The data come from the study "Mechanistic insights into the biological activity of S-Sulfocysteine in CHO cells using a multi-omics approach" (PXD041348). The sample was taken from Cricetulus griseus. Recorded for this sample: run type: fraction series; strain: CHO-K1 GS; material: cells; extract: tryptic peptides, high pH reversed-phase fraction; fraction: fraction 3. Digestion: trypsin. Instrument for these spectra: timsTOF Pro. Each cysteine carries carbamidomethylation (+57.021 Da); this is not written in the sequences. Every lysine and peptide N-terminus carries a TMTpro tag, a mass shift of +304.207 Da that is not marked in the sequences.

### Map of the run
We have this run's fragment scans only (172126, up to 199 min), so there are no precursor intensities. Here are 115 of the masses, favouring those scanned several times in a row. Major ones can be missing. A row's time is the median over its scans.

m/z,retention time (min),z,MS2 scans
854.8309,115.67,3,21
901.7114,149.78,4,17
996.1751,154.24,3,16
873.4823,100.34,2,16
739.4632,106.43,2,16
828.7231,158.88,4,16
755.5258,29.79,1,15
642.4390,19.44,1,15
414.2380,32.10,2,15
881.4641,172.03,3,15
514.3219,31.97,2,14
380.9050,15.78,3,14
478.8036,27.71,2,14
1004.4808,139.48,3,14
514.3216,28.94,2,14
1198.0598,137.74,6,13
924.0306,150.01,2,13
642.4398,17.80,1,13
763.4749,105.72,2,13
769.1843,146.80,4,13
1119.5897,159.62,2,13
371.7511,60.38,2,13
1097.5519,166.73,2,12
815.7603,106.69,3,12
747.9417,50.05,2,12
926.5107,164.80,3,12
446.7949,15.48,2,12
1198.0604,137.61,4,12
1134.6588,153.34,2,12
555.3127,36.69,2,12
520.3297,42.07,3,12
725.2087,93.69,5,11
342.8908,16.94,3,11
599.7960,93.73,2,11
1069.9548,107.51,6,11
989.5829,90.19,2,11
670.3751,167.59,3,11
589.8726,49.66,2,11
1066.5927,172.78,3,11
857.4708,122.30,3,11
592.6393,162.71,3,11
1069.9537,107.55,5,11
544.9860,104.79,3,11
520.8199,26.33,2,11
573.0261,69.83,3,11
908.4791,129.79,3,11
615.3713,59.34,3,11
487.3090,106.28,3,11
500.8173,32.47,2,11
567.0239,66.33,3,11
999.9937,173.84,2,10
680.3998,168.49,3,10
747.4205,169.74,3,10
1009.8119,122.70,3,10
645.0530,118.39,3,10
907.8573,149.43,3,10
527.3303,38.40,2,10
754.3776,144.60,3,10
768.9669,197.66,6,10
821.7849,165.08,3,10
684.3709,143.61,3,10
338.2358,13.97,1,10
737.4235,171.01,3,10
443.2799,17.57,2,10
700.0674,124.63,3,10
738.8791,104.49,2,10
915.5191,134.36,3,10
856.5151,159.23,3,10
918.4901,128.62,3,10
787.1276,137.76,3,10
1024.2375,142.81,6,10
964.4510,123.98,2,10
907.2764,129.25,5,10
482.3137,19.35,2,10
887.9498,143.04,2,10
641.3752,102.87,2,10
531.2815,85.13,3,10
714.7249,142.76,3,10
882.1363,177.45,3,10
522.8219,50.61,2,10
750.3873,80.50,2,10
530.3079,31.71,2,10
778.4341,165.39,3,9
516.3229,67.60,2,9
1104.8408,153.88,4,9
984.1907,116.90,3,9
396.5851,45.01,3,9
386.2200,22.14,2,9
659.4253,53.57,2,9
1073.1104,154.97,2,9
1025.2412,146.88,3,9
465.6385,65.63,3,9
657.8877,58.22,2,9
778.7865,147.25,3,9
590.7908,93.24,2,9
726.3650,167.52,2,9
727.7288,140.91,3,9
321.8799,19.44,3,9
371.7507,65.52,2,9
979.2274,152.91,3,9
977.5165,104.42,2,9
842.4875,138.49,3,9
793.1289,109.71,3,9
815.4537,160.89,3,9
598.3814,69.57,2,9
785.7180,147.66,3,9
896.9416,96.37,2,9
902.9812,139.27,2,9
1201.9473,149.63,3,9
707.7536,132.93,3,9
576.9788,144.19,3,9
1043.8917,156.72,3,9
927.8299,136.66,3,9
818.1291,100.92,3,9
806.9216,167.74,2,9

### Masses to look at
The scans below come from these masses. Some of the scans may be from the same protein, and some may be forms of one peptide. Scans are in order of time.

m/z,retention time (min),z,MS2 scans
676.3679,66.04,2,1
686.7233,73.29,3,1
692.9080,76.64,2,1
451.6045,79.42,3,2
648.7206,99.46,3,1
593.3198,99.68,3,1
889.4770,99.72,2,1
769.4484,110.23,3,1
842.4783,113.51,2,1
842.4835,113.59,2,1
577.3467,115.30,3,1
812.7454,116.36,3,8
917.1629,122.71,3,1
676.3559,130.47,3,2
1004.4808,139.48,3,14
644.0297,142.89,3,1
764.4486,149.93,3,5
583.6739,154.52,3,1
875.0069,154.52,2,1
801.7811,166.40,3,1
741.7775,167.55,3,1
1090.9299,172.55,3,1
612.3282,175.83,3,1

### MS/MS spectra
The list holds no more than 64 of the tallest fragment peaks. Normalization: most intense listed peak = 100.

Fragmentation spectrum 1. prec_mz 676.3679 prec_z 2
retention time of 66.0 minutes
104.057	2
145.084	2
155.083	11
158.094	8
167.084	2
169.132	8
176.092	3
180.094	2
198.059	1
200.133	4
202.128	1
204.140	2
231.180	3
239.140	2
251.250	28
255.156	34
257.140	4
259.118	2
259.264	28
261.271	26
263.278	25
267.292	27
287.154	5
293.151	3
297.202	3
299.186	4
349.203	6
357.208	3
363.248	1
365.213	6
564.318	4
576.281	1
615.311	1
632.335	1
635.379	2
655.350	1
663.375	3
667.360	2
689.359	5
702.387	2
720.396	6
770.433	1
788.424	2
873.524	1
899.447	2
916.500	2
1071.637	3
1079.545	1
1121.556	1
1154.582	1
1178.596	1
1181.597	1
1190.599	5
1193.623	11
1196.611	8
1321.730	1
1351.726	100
Fragment ions: 632.335 y6 | 689.359 y7 +G | 788.424 y8 +V | 916.500 y9 +Q | 564.318 b2 +MQ | 663.375 b3 +V | 720.396 b4 +G | 158.094 y1-NH3 | 615.311 y6-NH3 | 899.447 y9-NH3 | 702.387 b4-H2O | 635.379 a3 | 667.360 precursor-H2O^2 | 1351.726 precursor
Candidate sequences:
* MQVGPVSSSR 0.90
Source protein: Elongator complex protein 4 (Elp4, A0A9J7JU71)

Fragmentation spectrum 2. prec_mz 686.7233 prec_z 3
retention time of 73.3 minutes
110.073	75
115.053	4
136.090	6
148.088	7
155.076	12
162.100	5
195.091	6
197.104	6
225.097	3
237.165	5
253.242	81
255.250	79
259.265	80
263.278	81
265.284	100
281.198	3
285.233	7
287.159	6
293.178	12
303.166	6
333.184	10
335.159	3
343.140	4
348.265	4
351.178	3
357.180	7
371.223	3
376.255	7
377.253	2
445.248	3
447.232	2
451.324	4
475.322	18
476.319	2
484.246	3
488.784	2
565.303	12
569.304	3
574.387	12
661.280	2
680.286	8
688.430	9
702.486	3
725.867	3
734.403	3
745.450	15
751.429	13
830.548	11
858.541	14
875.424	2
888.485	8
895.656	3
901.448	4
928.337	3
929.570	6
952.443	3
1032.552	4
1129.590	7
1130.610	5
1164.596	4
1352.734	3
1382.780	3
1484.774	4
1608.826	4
Fragment ions: 451.324 y1 +K | 751.429 y4 +GQD | 888.485 y5 +H | 1032.552 y7 +GS | 1129.590 y8 +P | 565.303 y8^2 | 1484.774 y12 | 376.255 b1 +A | 475.322 b2 +V | 574.387 b3 +V | 688.430 b4 +N | 745.450 b5 +G | 858.541 b6 +L | 929.570 b7 +A | 734.403 y4-NH3 | 1352.734 y11-H2O | 830.548 a6 | 110.073 H immonium
Candidate sequences:
* AVVNGLAPGSHGQDK 0.99
Source protein: Sorbin and SH3 domain-containing protein 1 isoform X18 (Sorbs1, A0A9J7K356)

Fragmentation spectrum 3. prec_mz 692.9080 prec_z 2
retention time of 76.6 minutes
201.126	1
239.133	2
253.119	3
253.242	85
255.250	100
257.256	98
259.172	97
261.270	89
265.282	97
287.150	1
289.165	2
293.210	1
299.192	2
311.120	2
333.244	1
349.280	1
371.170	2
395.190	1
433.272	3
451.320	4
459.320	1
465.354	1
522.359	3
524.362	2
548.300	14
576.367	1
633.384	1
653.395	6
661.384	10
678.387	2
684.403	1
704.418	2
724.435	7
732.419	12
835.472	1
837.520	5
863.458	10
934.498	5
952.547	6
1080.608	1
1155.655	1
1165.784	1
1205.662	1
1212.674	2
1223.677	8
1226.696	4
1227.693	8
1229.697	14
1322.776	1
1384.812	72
Fragment ions: 451.320 y1 +K | 522.359 y2 +A | 653.395 y3 +M | 724.435 y4 +A | 837.520 y5 +I | 952.547 y6 +D | 433.272 b1 +Q | 548.300 b2 +D | 661.384 b3 +I | 732.419 b4 +A | 863.458 b5 +M | 934.498 b6 +A | 633.384 a3 | 835.472 a5 | 684.403 precursor-NH3^2 | 1384.812 precursor
Candidate sequences:
* QDIAMAK 0.90
Source protein: Signal recognition particle receptor subunit beta (LOC100767241, A0A9J7JXU9)

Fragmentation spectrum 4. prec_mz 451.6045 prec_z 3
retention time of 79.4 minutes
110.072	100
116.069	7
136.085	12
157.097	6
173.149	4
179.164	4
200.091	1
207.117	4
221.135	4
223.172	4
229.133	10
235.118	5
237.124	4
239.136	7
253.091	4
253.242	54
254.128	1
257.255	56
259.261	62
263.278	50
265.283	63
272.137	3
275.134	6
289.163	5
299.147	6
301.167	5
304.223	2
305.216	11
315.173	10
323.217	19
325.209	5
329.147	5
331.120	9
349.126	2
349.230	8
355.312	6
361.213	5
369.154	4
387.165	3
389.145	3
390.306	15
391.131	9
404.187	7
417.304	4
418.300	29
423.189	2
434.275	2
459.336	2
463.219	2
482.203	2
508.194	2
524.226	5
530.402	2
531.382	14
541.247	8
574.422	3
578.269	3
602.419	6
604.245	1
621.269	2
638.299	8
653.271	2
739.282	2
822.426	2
Fragment ions: 289.163 y2 +NR | 404.187 y3 +D | 541.247 y4 +H | 638.299 y5 +P | 822.426 y7 +AL | 418.300 b1 +I | 531.382 b2 +I | 602.419 b3 +A | 272.137 y2-NH3 | 387.165 y3-NH3 | 524.226 y4-NH3 | 621.269 y5-NH3 | 390.306 a1 | 574.422 a3 | 110.072 H immonium | 305.216 whole tag
Candidate sequences:
* IIALPHDNR 0.99
Source protein: WD repeat-containing protein 37 (Wdr37, G3GR89)

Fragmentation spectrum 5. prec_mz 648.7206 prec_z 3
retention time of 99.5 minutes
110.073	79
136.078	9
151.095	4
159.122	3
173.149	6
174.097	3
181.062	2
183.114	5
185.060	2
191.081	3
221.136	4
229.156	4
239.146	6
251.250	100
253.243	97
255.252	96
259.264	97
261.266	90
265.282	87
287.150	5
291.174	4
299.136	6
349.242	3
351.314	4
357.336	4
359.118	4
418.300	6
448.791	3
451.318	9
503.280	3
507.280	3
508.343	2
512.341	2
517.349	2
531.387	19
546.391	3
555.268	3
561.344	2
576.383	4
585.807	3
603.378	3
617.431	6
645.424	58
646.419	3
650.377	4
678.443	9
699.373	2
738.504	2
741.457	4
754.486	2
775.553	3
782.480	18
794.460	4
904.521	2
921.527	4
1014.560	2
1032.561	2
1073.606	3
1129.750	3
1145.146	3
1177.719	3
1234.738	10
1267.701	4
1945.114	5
Fragment ions: 451.318 y1 +K | 678.443 y3 +NL | 921.527 y5 +QD | 650.377 y8^2 +HLQ | 418.300 b1 +I | 531.387 b2 +L | 645.424 b3 +N | 782.480 b4 +H | 546.391 y2-H2O | 1032.561 y6-NH3 | 617.431 a3 | 754.486 a4 | 110.073 H immonium
Candidate sequences:
* ILNHLQQDNLK 0.99
Source protein: RNA helicase (H671_1g1696, A0A061ILD1)

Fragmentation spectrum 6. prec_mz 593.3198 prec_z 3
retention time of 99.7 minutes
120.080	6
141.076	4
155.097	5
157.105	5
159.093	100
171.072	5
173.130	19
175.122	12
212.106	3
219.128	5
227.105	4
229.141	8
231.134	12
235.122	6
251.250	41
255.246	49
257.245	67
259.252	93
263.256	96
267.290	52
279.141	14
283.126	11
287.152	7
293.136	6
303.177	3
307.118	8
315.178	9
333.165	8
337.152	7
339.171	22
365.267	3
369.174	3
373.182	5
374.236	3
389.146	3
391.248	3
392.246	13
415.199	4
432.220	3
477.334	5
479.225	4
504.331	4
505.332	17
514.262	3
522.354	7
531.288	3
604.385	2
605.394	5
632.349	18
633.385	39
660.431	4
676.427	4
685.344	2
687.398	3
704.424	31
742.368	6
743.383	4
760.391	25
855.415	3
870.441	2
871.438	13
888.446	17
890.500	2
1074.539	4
Fragment ions: 175.122 y1 +R | 303.177 y2 +Q | 432.220 y3 +E | 531.288 y4 +V | 760.391 y6 +QT | 888.446 y7 +Q | 1074.539 y8 +W | 392.246 b1 +S | 505.332 b2 +L | 633.385 b3 +Q | 704.424 b4 +A | 890.500 b5 +W | 415.199 y3-NH3 | 514.262 y4-NH3 | 743.383 y6-NH3 | 870.441 y7-H2O | 871.438 y7-NH3 | 685.344 y11-NH3^2 | 687.398 b4-NH3 | 477.334 a2 | 605.394 a3 | 676.427 a4 | 159.093 W immonium
Candidate sequences:
* SLQAWQQTVEQR 0.99
Source protein: Centrosomal protein of 97 kDa (Cep97, G3HSH5)

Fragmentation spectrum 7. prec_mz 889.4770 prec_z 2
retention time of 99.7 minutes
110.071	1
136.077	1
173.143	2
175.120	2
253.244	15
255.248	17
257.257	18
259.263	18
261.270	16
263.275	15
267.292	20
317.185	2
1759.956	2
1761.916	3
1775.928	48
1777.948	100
Fragment ions: 175.120 y1 +R | 1777.948 precursor
Candidate sequences:
* SLQAWQQTVEQR 0.60
Source protein: Centrosomal protein of 97 kDa (Cep97, G3HSH5), if the peptide is right

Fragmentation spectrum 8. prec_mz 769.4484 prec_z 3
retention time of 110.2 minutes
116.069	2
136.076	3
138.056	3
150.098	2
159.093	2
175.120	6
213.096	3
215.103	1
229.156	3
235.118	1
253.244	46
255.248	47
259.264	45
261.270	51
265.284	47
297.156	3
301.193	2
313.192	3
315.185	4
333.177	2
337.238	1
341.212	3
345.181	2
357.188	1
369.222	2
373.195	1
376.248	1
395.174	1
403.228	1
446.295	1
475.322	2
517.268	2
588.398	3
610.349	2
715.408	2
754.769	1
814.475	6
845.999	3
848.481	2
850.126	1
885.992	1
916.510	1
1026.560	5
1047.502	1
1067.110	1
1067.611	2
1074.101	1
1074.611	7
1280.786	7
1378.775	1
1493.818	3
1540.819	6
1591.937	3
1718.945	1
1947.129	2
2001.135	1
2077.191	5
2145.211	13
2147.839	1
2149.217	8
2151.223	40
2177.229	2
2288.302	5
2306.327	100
Fragment ions: 175.120 y1 +R | 517.268 y5 | 715.408 y7 +VV | 814.475 y8 +V | 1026.560 y10 +PD | 1718.945 y13 +MEK | 916.510 y14^2 +L | 376.248 b1 +A | 475.322 b2 +V | 588.398 b3 +L | 848.481 b5 +ME | 1280.786 b6 +K | 1591.937 b9 +PDV | 845.999 b10^2 +V | 2306.327 precursor
Candidate sequences:
* AVLMEKPDVVVGTPSR 0.90
Source protein: RNA helicase (H671_1g1696, A0A061ILD1)

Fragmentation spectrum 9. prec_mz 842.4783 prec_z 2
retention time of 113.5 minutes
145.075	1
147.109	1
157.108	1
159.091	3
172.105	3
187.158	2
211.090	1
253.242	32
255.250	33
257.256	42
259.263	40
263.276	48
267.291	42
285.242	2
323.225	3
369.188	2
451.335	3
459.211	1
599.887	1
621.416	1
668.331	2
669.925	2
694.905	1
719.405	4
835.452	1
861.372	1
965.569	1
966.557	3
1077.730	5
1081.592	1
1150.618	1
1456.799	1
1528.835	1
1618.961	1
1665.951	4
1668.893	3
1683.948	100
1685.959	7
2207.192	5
Fragment ions: 621.416 y3 +GLK | 965.569 y7 | 719.405 b3 +IWD | 1683.948 precursor | 159.091 W immonium
Candidate sequences:
* IWDAESGGLK 0.60
Source protein: Ribosome biogenesis protein WDR12 (Wdr12, G3GYV4), if the peptide is right

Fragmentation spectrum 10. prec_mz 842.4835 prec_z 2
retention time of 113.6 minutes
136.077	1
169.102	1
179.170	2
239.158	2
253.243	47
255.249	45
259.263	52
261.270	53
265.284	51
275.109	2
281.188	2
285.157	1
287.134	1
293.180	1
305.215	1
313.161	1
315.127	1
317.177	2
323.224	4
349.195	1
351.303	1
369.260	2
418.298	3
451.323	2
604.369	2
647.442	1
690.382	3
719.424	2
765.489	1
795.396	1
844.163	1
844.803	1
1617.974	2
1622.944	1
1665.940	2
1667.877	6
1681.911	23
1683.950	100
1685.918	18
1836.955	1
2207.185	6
Fragment ions: 451.323 y1 +K | 765.489 y5 | 418.298 b1 +I | 604.369 b2 +W | 1683.950 precursor | 305.215 whole tag
Candidate sequences:
* IWDAESGGLK 0.90
Source protein: Ribosome biogenesis protein WDR12 (Wdr12, G3GYV4)

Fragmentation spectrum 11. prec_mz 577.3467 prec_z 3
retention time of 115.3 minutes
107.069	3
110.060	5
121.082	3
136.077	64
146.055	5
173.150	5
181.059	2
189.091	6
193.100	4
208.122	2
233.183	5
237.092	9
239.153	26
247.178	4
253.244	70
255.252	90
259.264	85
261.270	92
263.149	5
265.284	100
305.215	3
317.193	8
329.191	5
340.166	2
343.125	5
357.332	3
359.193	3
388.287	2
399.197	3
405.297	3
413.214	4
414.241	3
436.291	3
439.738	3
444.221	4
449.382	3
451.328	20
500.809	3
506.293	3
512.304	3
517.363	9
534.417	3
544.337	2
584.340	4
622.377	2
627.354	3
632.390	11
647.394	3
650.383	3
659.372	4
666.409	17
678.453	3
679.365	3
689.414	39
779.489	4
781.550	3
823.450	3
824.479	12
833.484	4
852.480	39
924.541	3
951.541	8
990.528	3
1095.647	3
Fragment ions: 666.409 y3 +SQK | 779.489 y4 +I | 517.363 b2 +VL | 632.390 b3 +D | 689.414 b4 +G | 852.480 b5 +Y | 951.541 b6 +V | 512.304 y6-H2O^2 | 824.479 a5 | 136.077 Y immonium | 305.215 whole tag
Candidate sequences:
* VLDGYVISQK 0.99
Source protein: Centrosomal protein of 97 kDa (Cep97, G3HSH5)

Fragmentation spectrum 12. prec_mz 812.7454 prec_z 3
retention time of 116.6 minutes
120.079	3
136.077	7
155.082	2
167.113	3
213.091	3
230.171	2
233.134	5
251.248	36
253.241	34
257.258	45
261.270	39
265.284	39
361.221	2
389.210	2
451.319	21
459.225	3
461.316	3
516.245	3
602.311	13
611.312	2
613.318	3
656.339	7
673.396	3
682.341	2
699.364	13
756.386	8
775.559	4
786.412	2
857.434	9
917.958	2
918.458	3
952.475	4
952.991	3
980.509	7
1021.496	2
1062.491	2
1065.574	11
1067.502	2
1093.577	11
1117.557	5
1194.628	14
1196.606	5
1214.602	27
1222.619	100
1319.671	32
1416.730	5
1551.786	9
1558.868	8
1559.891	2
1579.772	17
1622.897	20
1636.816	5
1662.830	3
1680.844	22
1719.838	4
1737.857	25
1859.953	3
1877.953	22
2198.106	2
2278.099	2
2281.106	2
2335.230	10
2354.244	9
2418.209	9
Fragment ions: no ion series assigned
Candidate sequences: none found

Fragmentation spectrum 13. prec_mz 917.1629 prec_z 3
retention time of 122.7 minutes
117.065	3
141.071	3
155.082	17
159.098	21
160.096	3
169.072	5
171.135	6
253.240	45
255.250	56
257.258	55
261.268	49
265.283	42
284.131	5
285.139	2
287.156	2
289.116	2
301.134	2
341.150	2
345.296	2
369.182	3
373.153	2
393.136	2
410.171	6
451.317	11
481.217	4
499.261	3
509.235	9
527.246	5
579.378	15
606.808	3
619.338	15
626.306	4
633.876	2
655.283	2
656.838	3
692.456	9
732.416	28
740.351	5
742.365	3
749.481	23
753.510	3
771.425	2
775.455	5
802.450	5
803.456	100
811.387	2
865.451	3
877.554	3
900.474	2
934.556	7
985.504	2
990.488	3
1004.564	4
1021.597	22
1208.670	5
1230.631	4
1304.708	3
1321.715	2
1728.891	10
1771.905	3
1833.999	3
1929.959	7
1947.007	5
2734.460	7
Fragment ions: 451.317 y1 +K | 579.378 y2 +Q | 692.456 y3 +L | 749.481 y4 +G | 877.554 y5 +Q | 934.556 y6 +G | 1021.597 y7 +S | 1321.715 y9 +NW | 1947.007 y16 | 619.338 b4 | 732.416 b5 +L | 803.456 b6 +A | 1230.631 b11 | 1728.891 b15 | 1004.564 y7-NH3 | 1304.708 y9-NH3 | 527.246 int(PGEGSV)
Candidate sequences:
* ADGALAPGEGSVVNWSGQGLQK 0.99
Source protein: Centrosomal protein of 97 kDa (Cep97, G3HSH5)

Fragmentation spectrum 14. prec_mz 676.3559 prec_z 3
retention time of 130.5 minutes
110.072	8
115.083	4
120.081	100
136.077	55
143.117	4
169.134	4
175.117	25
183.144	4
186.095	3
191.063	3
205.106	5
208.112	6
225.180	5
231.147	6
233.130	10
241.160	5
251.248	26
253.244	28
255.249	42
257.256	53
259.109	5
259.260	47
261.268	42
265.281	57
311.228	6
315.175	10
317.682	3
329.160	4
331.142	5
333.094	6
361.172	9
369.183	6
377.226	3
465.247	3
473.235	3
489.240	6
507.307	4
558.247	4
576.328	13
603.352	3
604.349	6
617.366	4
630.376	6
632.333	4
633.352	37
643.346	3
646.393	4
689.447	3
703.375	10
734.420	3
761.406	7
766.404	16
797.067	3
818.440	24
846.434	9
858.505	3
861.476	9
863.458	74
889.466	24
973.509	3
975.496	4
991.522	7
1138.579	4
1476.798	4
Fragment ions: 175.117 y1 +R | 603.352 y5 | 766.404 y6 +Y | 863.458 y7 +P | 991.522 y8 +Q | 1138.579 y9 +F | 576.328 b3 +VGD | 633.352 b4 +G | 761.406 b6 +AG | 818.440 b7 +G | 889.466 b8 +A | 473.235 y4-NH3 | 846.434 y7-NH3 | 973.509 y8-H2O | 861.476 a8 | 120.081 F immonium | 136.077 Y immonium
Candidate sequences:
* VGDGAGGAFQPYLDSLR 0.99
Source protein: Signal recognition particle receptor subunit beta (LOC100767241, A0A9J7JXU9)

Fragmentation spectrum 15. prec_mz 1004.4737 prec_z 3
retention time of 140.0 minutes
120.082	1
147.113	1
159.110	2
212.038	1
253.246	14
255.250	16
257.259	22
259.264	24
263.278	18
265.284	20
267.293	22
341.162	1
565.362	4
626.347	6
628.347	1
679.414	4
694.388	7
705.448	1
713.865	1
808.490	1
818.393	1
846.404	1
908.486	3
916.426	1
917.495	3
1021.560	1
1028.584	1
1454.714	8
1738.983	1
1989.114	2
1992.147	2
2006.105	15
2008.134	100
Fragment ions: no ion series assigned
Candidate sequences: no reliable match

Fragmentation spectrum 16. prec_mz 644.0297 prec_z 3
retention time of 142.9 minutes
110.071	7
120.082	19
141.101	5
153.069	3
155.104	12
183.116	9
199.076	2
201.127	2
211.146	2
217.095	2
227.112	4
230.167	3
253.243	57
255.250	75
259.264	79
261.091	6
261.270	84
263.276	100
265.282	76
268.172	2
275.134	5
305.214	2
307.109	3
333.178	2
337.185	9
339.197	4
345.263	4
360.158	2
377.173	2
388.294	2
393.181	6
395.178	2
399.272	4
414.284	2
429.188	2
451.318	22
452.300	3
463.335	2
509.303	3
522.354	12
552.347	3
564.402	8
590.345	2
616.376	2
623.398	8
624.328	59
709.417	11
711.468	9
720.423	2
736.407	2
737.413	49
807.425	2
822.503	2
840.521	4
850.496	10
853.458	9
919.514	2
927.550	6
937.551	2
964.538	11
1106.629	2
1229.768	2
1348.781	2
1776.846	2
Fragment ions: 451.318 y1 +K | 522.354 y2 +A | 623.398 y3 +T | 853.458 y5 +DD | 509.303 b2 +FG | 624.328 b3 +D | 737.413 b4 +L | 850.496 b5 +L | 964.538 b6 +N | 720.423 y4-H2O | 709.417 a4 | 822.503 a5 | 120.082 F immonium | 305.214 whole tag
Candidate sequences:
* FGDLLNIDDTAK 0.99
Source protein: Sorbin and SH3 domain-containing protein 1 isoform X18 (Sorbs1, A0A9J7K356)

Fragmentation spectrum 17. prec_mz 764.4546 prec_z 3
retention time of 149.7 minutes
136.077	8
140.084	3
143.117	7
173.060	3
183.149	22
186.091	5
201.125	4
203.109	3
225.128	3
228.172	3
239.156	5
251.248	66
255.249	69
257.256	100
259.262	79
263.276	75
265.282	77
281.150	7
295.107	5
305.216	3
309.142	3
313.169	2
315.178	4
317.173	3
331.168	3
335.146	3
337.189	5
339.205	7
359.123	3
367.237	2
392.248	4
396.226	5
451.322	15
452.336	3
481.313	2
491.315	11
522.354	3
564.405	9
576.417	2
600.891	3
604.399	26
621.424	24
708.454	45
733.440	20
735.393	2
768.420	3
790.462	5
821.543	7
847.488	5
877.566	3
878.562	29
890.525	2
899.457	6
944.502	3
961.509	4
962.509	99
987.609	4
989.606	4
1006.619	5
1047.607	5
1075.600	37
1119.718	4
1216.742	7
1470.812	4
Fragment ions: 451.322 y1 +K | 564.405 y2 +L | 621.424 y3 +G | 708.454 y4 +S | 821.543 y5 +L | 878.562 y6 +G | 1006.619 y7 +Q | 1119.718 y8 +L | 1216.742 y9 +P | 392.248 b1 +S | 491.315 b2 +V | 604.399 b3 +L | 733.440 b4 +E | 790.462 b5 +G | 847.488 b6 +G | 962.509 b7 +D | 1075.600 b8 +I | 1470.812 b12 | 989.606 y7-NH3 | 944.502 b7-H2O | 1047.607 a8 | 339.205 int(PLQ) | 396.226 int(PLQG) | 305.216 whole tag
Candidate sequences:
* SVLEGGDIPLQGLSGLK 0.99
Source protein: Sorbin and SH3 domain-containing protein 1 isoform X18 (Sorbs1, A0A9J7K356)

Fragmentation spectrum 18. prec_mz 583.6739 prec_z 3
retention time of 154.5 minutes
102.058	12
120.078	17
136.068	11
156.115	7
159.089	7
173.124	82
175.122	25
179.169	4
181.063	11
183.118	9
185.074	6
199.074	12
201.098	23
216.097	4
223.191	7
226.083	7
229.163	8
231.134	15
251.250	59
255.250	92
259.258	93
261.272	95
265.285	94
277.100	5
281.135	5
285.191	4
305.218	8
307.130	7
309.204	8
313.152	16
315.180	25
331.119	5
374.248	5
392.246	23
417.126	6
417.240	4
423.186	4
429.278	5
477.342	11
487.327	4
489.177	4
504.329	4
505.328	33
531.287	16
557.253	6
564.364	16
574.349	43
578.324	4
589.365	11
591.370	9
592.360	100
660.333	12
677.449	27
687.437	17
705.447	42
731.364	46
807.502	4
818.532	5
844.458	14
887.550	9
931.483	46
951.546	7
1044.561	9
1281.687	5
Fragment ions: 175.122 y1 +R | 417.240 y3 +EI | 531.287 y4 +N | 660.333 y5 +E | 731.364 y6 +A | 844.458 y7 +L | 931.483 y8 +S | 1044.561 y9 +L | 392.246 b1 +S | 505.328 b2 +L | 592.360 b3 +S | 705.447 b4 +I | 818.532 b5 +L | 487.327 b2-H2O | 574.349 b3-H2O | 687.437 b4-H2O | 887.550 b6-H2O | 477.342 a2 | 564.364 a3 | 677.449 a4
Candidate sequences:
* SLSILSLAENEIR 0.99
Source protein: Centrosomal protein of 97 kDa (Cep97, G3HSH5)

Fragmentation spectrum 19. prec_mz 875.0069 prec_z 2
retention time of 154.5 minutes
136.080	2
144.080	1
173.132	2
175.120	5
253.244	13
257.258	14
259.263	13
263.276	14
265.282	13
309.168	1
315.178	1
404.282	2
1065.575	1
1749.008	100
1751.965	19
Fragment ions: 175.120 y1 +R | 1749.008 precursor
Candidate sequences:
* SLSILSLAENEIR 0.60
Source protein: Centrosomal protein of 97 kDa (Cep97, G3HSH5), if the peptide is right

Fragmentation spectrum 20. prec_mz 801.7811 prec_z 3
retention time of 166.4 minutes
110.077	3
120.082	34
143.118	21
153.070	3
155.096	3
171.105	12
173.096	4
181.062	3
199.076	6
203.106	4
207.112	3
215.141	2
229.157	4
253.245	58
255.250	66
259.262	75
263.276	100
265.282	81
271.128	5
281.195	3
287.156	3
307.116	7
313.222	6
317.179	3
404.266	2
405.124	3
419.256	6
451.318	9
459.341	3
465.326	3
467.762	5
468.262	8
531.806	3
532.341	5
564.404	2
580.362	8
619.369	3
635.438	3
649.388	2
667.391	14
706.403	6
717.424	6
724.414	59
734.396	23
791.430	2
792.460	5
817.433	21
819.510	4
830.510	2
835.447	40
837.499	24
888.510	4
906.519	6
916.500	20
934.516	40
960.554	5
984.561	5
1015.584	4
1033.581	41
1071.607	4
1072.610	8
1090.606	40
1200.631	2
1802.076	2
Fragment ions: 451.318 y1 +K | 580.362 y2 +E | 667.391 y3 +S | 724.414 y4 +G | 837.499 y5 +I | 984.561 y6 +F | 1071.607 y7 +S | 1200.631 y8 +E | 419.256 b1 +N | 532.341 b2 +L | 619.369 b3 +S | 734.396 b4 +D | 835.447 b5 +T | 934.516 b6 +V | 1033.581 b7 +V | 1090.606 b8 +G | 649.388 y3-H2O | 706.403 y4-H2O | 817.433 b5-H2O | 916.500 b6-H2O | 1015.584 b7-H2O | 906.519 a6 | 120.082 F immonium
Candidate sequences:
* NLSDTVVGLESFIGSEK 0.99
Source protein: Elongator complex protein 4 (Elp4, A0A9J7JU71)

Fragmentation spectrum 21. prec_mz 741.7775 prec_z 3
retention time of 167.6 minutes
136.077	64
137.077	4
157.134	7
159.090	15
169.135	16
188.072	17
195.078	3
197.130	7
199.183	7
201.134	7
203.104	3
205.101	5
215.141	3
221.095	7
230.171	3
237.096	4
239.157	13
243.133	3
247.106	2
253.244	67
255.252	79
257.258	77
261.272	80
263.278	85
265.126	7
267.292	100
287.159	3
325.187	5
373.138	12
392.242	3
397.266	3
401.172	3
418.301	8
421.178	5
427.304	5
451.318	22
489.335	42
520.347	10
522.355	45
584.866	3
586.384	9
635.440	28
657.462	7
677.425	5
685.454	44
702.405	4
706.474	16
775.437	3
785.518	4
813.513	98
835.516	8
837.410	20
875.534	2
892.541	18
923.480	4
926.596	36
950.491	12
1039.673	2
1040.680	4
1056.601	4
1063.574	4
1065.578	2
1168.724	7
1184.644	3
Fragment ions: 451.318 y1 +K | 522.355 y2 +A | 635.440 y3 +I | 706.474 y4 +A | 835.516 y5 +E | 892.541 y6 +G | 1184.644 y8 +EY | 418.301 b1 +L | 489.335 b2 +A | 586.384 b3 +P | 685.454 b4 +V | 813.513 b5 +Q | 926.596 b6 +I | 1039.673 b7 +L | 1168.724 b8 +E | 657.462 a4 | 785.518 a5 | 325.187 int(PVQ) | 136.077 Y immonium
Candidate sequences:
* LAPVQILEYGEAIAK 0.99
Source protein: Sorbin and SH3 domain-containing protein 1 isoform X18 (Sorbs1, A0A9J7K356)

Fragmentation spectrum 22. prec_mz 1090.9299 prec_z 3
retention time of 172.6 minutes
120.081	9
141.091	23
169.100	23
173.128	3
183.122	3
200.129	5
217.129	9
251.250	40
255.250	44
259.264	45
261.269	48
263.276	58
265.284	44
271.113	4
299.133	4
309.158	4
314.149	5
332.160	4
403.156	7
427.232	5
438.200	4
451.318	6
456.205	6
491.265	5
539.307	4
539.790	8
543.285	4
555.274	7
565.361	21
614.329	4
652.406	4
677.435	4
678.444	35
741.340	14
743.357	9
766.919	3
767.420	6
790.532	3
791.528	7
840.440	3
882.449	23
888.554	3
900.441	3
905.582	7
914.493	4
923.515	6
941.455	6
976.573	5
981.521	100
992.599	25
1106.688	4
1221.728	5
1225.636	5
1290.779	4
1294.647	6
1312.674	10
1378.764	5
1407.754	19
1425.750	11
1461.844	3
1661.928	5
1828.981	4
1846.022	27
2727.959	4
Fragment ions: 451.318 y1 +K | 565.361 y2 +N | 678.444 y3 +I | 791.528 y4 +I | 905.582 y5 +N | 992.599 y6 +S | 1846.022 y15 | 923.515 y15^2 | 539.307 b2 +YA | 652.406 b3 +I | 767.420 b4 +D | 882.449 b5 +D | 981.521 b6 +V | 1225.636 b8 +PF | 1312.674 b9 +S | 1425.750 b10 +I | 888.554 y5-NH3 | 1828.981 y15-NH3 | 914.493 y15-H2O^2 | 1294.647 b9-H2O | 1407.754 b10-H2O | 314.149 int(PFS-H2O) | 332.160 int(PFS) | 456.205 int(PAASE) | 555.274 int(PAASEV) | 120.081 F immonium
Candidate sequences:
* YAIDDVPFSIPAASEVADLSNIINK 0.99
Source protein: Ribosome biogenesis protein WDR12 (Wdr12, G3GYV4)

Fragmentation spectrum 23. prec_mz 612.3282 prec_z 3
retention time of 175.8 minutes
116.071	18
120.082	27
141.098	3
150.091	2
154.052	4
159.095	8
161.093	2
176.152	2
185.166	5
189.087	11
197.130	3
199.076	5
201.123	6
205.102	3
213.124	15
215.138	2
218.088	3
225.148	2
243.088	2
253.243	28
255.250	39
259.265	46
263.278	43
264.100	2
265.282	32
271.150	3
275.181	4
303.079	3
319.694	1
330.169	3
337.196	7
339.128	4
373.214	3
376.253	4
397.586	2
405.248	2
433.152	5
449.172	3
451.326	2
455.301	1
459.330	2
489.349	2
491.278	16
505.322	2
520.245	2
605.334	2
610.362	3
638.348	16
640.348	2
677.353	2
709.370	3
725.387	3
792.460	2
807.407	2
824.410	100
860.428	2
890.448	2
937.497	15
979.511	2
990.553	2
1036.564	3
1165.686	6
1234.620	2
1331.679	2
Fragment ions: 116.071 y1 +P | 213.124 y2 +P | 376.253 b1 +A | 491.278 b2 +D | 638.348 b3 +F | 824.410 b5 +AD | 937.497 b6 +L | 1036.564 b7 +V | 1234.620 b9-H2O | 330.169 int(SEL) | 120.082 F immonium
Candidate sequences:
* ADFADLVSELVSAPP 0.99
Source protein: Solute carrier family 41 member (Slc41a3, G3GS03)

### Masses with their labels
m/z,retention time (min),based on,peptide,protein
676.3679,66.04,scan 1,MQVGPVSSSR,Elp4
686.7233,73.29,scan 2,AVVNGLAPGSHGQDK,Sorbs1
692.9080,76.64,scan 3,QDIAMAK,Signal recognition particle receptor subunit beta (A0A9J7JXU9)
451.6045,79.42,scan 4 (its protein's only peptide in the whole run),IIALPHDNR,Wdr37 (rests on one peptide)
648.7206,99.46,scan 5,ILNHLQQDNLK,RNA helicase (A0A061ILD1)
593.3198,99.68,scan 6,SLQAWQQTVEQR,Cep97
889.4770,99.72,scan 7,SLQAWQQTVEQR (uncertain),"Cep97, if the peptide is right"
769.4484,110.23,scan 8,AVLMEKPDVVVGTPSR,RNA helicase (A0A061ILD1)
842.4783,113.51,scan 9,IWDAESGGLK (uncertain),"Wdr12, if the peptide is right"
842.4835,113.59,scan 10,IWDAESGGLK,Wdr12
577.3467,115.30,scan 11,VLDGYVISQK,Cep97
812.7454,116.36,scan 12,unassigned,-
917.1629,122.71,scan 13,ADGALAPGEGSVVNWSGQGLQK,Cep97
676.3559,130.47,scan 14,VGDGAGGAFQPYLDSLR,Signal recognition particle receptor subunit beta (A0A9J7JXU9)
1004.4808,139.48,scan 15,unassigned,-
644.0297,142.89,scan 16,FGDLLNIDDTAK,Sorbs1
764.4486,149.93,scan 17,SVLEGGDIPLQGLSGLK,Sorbs1
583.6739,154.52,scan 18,SLSILSLAENEIR,Cep97
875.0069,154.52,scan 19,SLSILSLAENEIR (uncertain),"Cep97, if the peptide is right"
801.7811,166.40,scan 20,NLSDTVVGLESFIGSEK,Elp4
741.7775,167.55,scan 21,LAPVQILEYGEAIAK,Sorbs1
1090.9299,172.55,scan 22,YAIDDVPFSIPAASEVADLSNIINK,Wdr12
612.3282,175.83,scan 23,ADFADLVSELVSAPP,Slc41a3

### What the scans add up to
- Scans 1 and 20: 2 peptides of Elongator complex protein 4 (Elp4, A0A9J7JU71). These scans cover residues 168-177 and 317-333 of its 446 residues.
- Scans 2, 16, 17 and 21: 4 peptides of Sorbin and SH3 domain-containing protein 1 isoform X18 (Sorbs1, A0A9J7K356). These scans cover residues 12-26, 593-609, 686-697 and 770-784 of its 1214 residues.
- Scans 3 and 14: 2 peptides of Signal recognition particle receptor subunit beta (LOC100767241, A0A9J7JXU9). These scans cover residues 720-736 and 891-897 of its 980 residues.
- Scans 5 and 8: 2 peptides of RNA helicase (H671_1g1696, A0A061ILD1). These scans cover residues 111-137 of its 1763 residues.
- Scans 6, 11, 13 and 18: 4 peptides of Centrosomal protein of 97 kDa (Cep97, G3HSH5). These scans cover residues 6-27, 171-183, 232-241 and 627-638 of its 868 residues. Scans 7 and 19 may belong here too.
- Scans 10 and 22: 2 peptides of Ribosome biogenesis protein WDR12 (Wdr12, G3GYV4). These scans cover residues 15-39 and 282-291 of its 423 residues. Scan 9 may belong here too.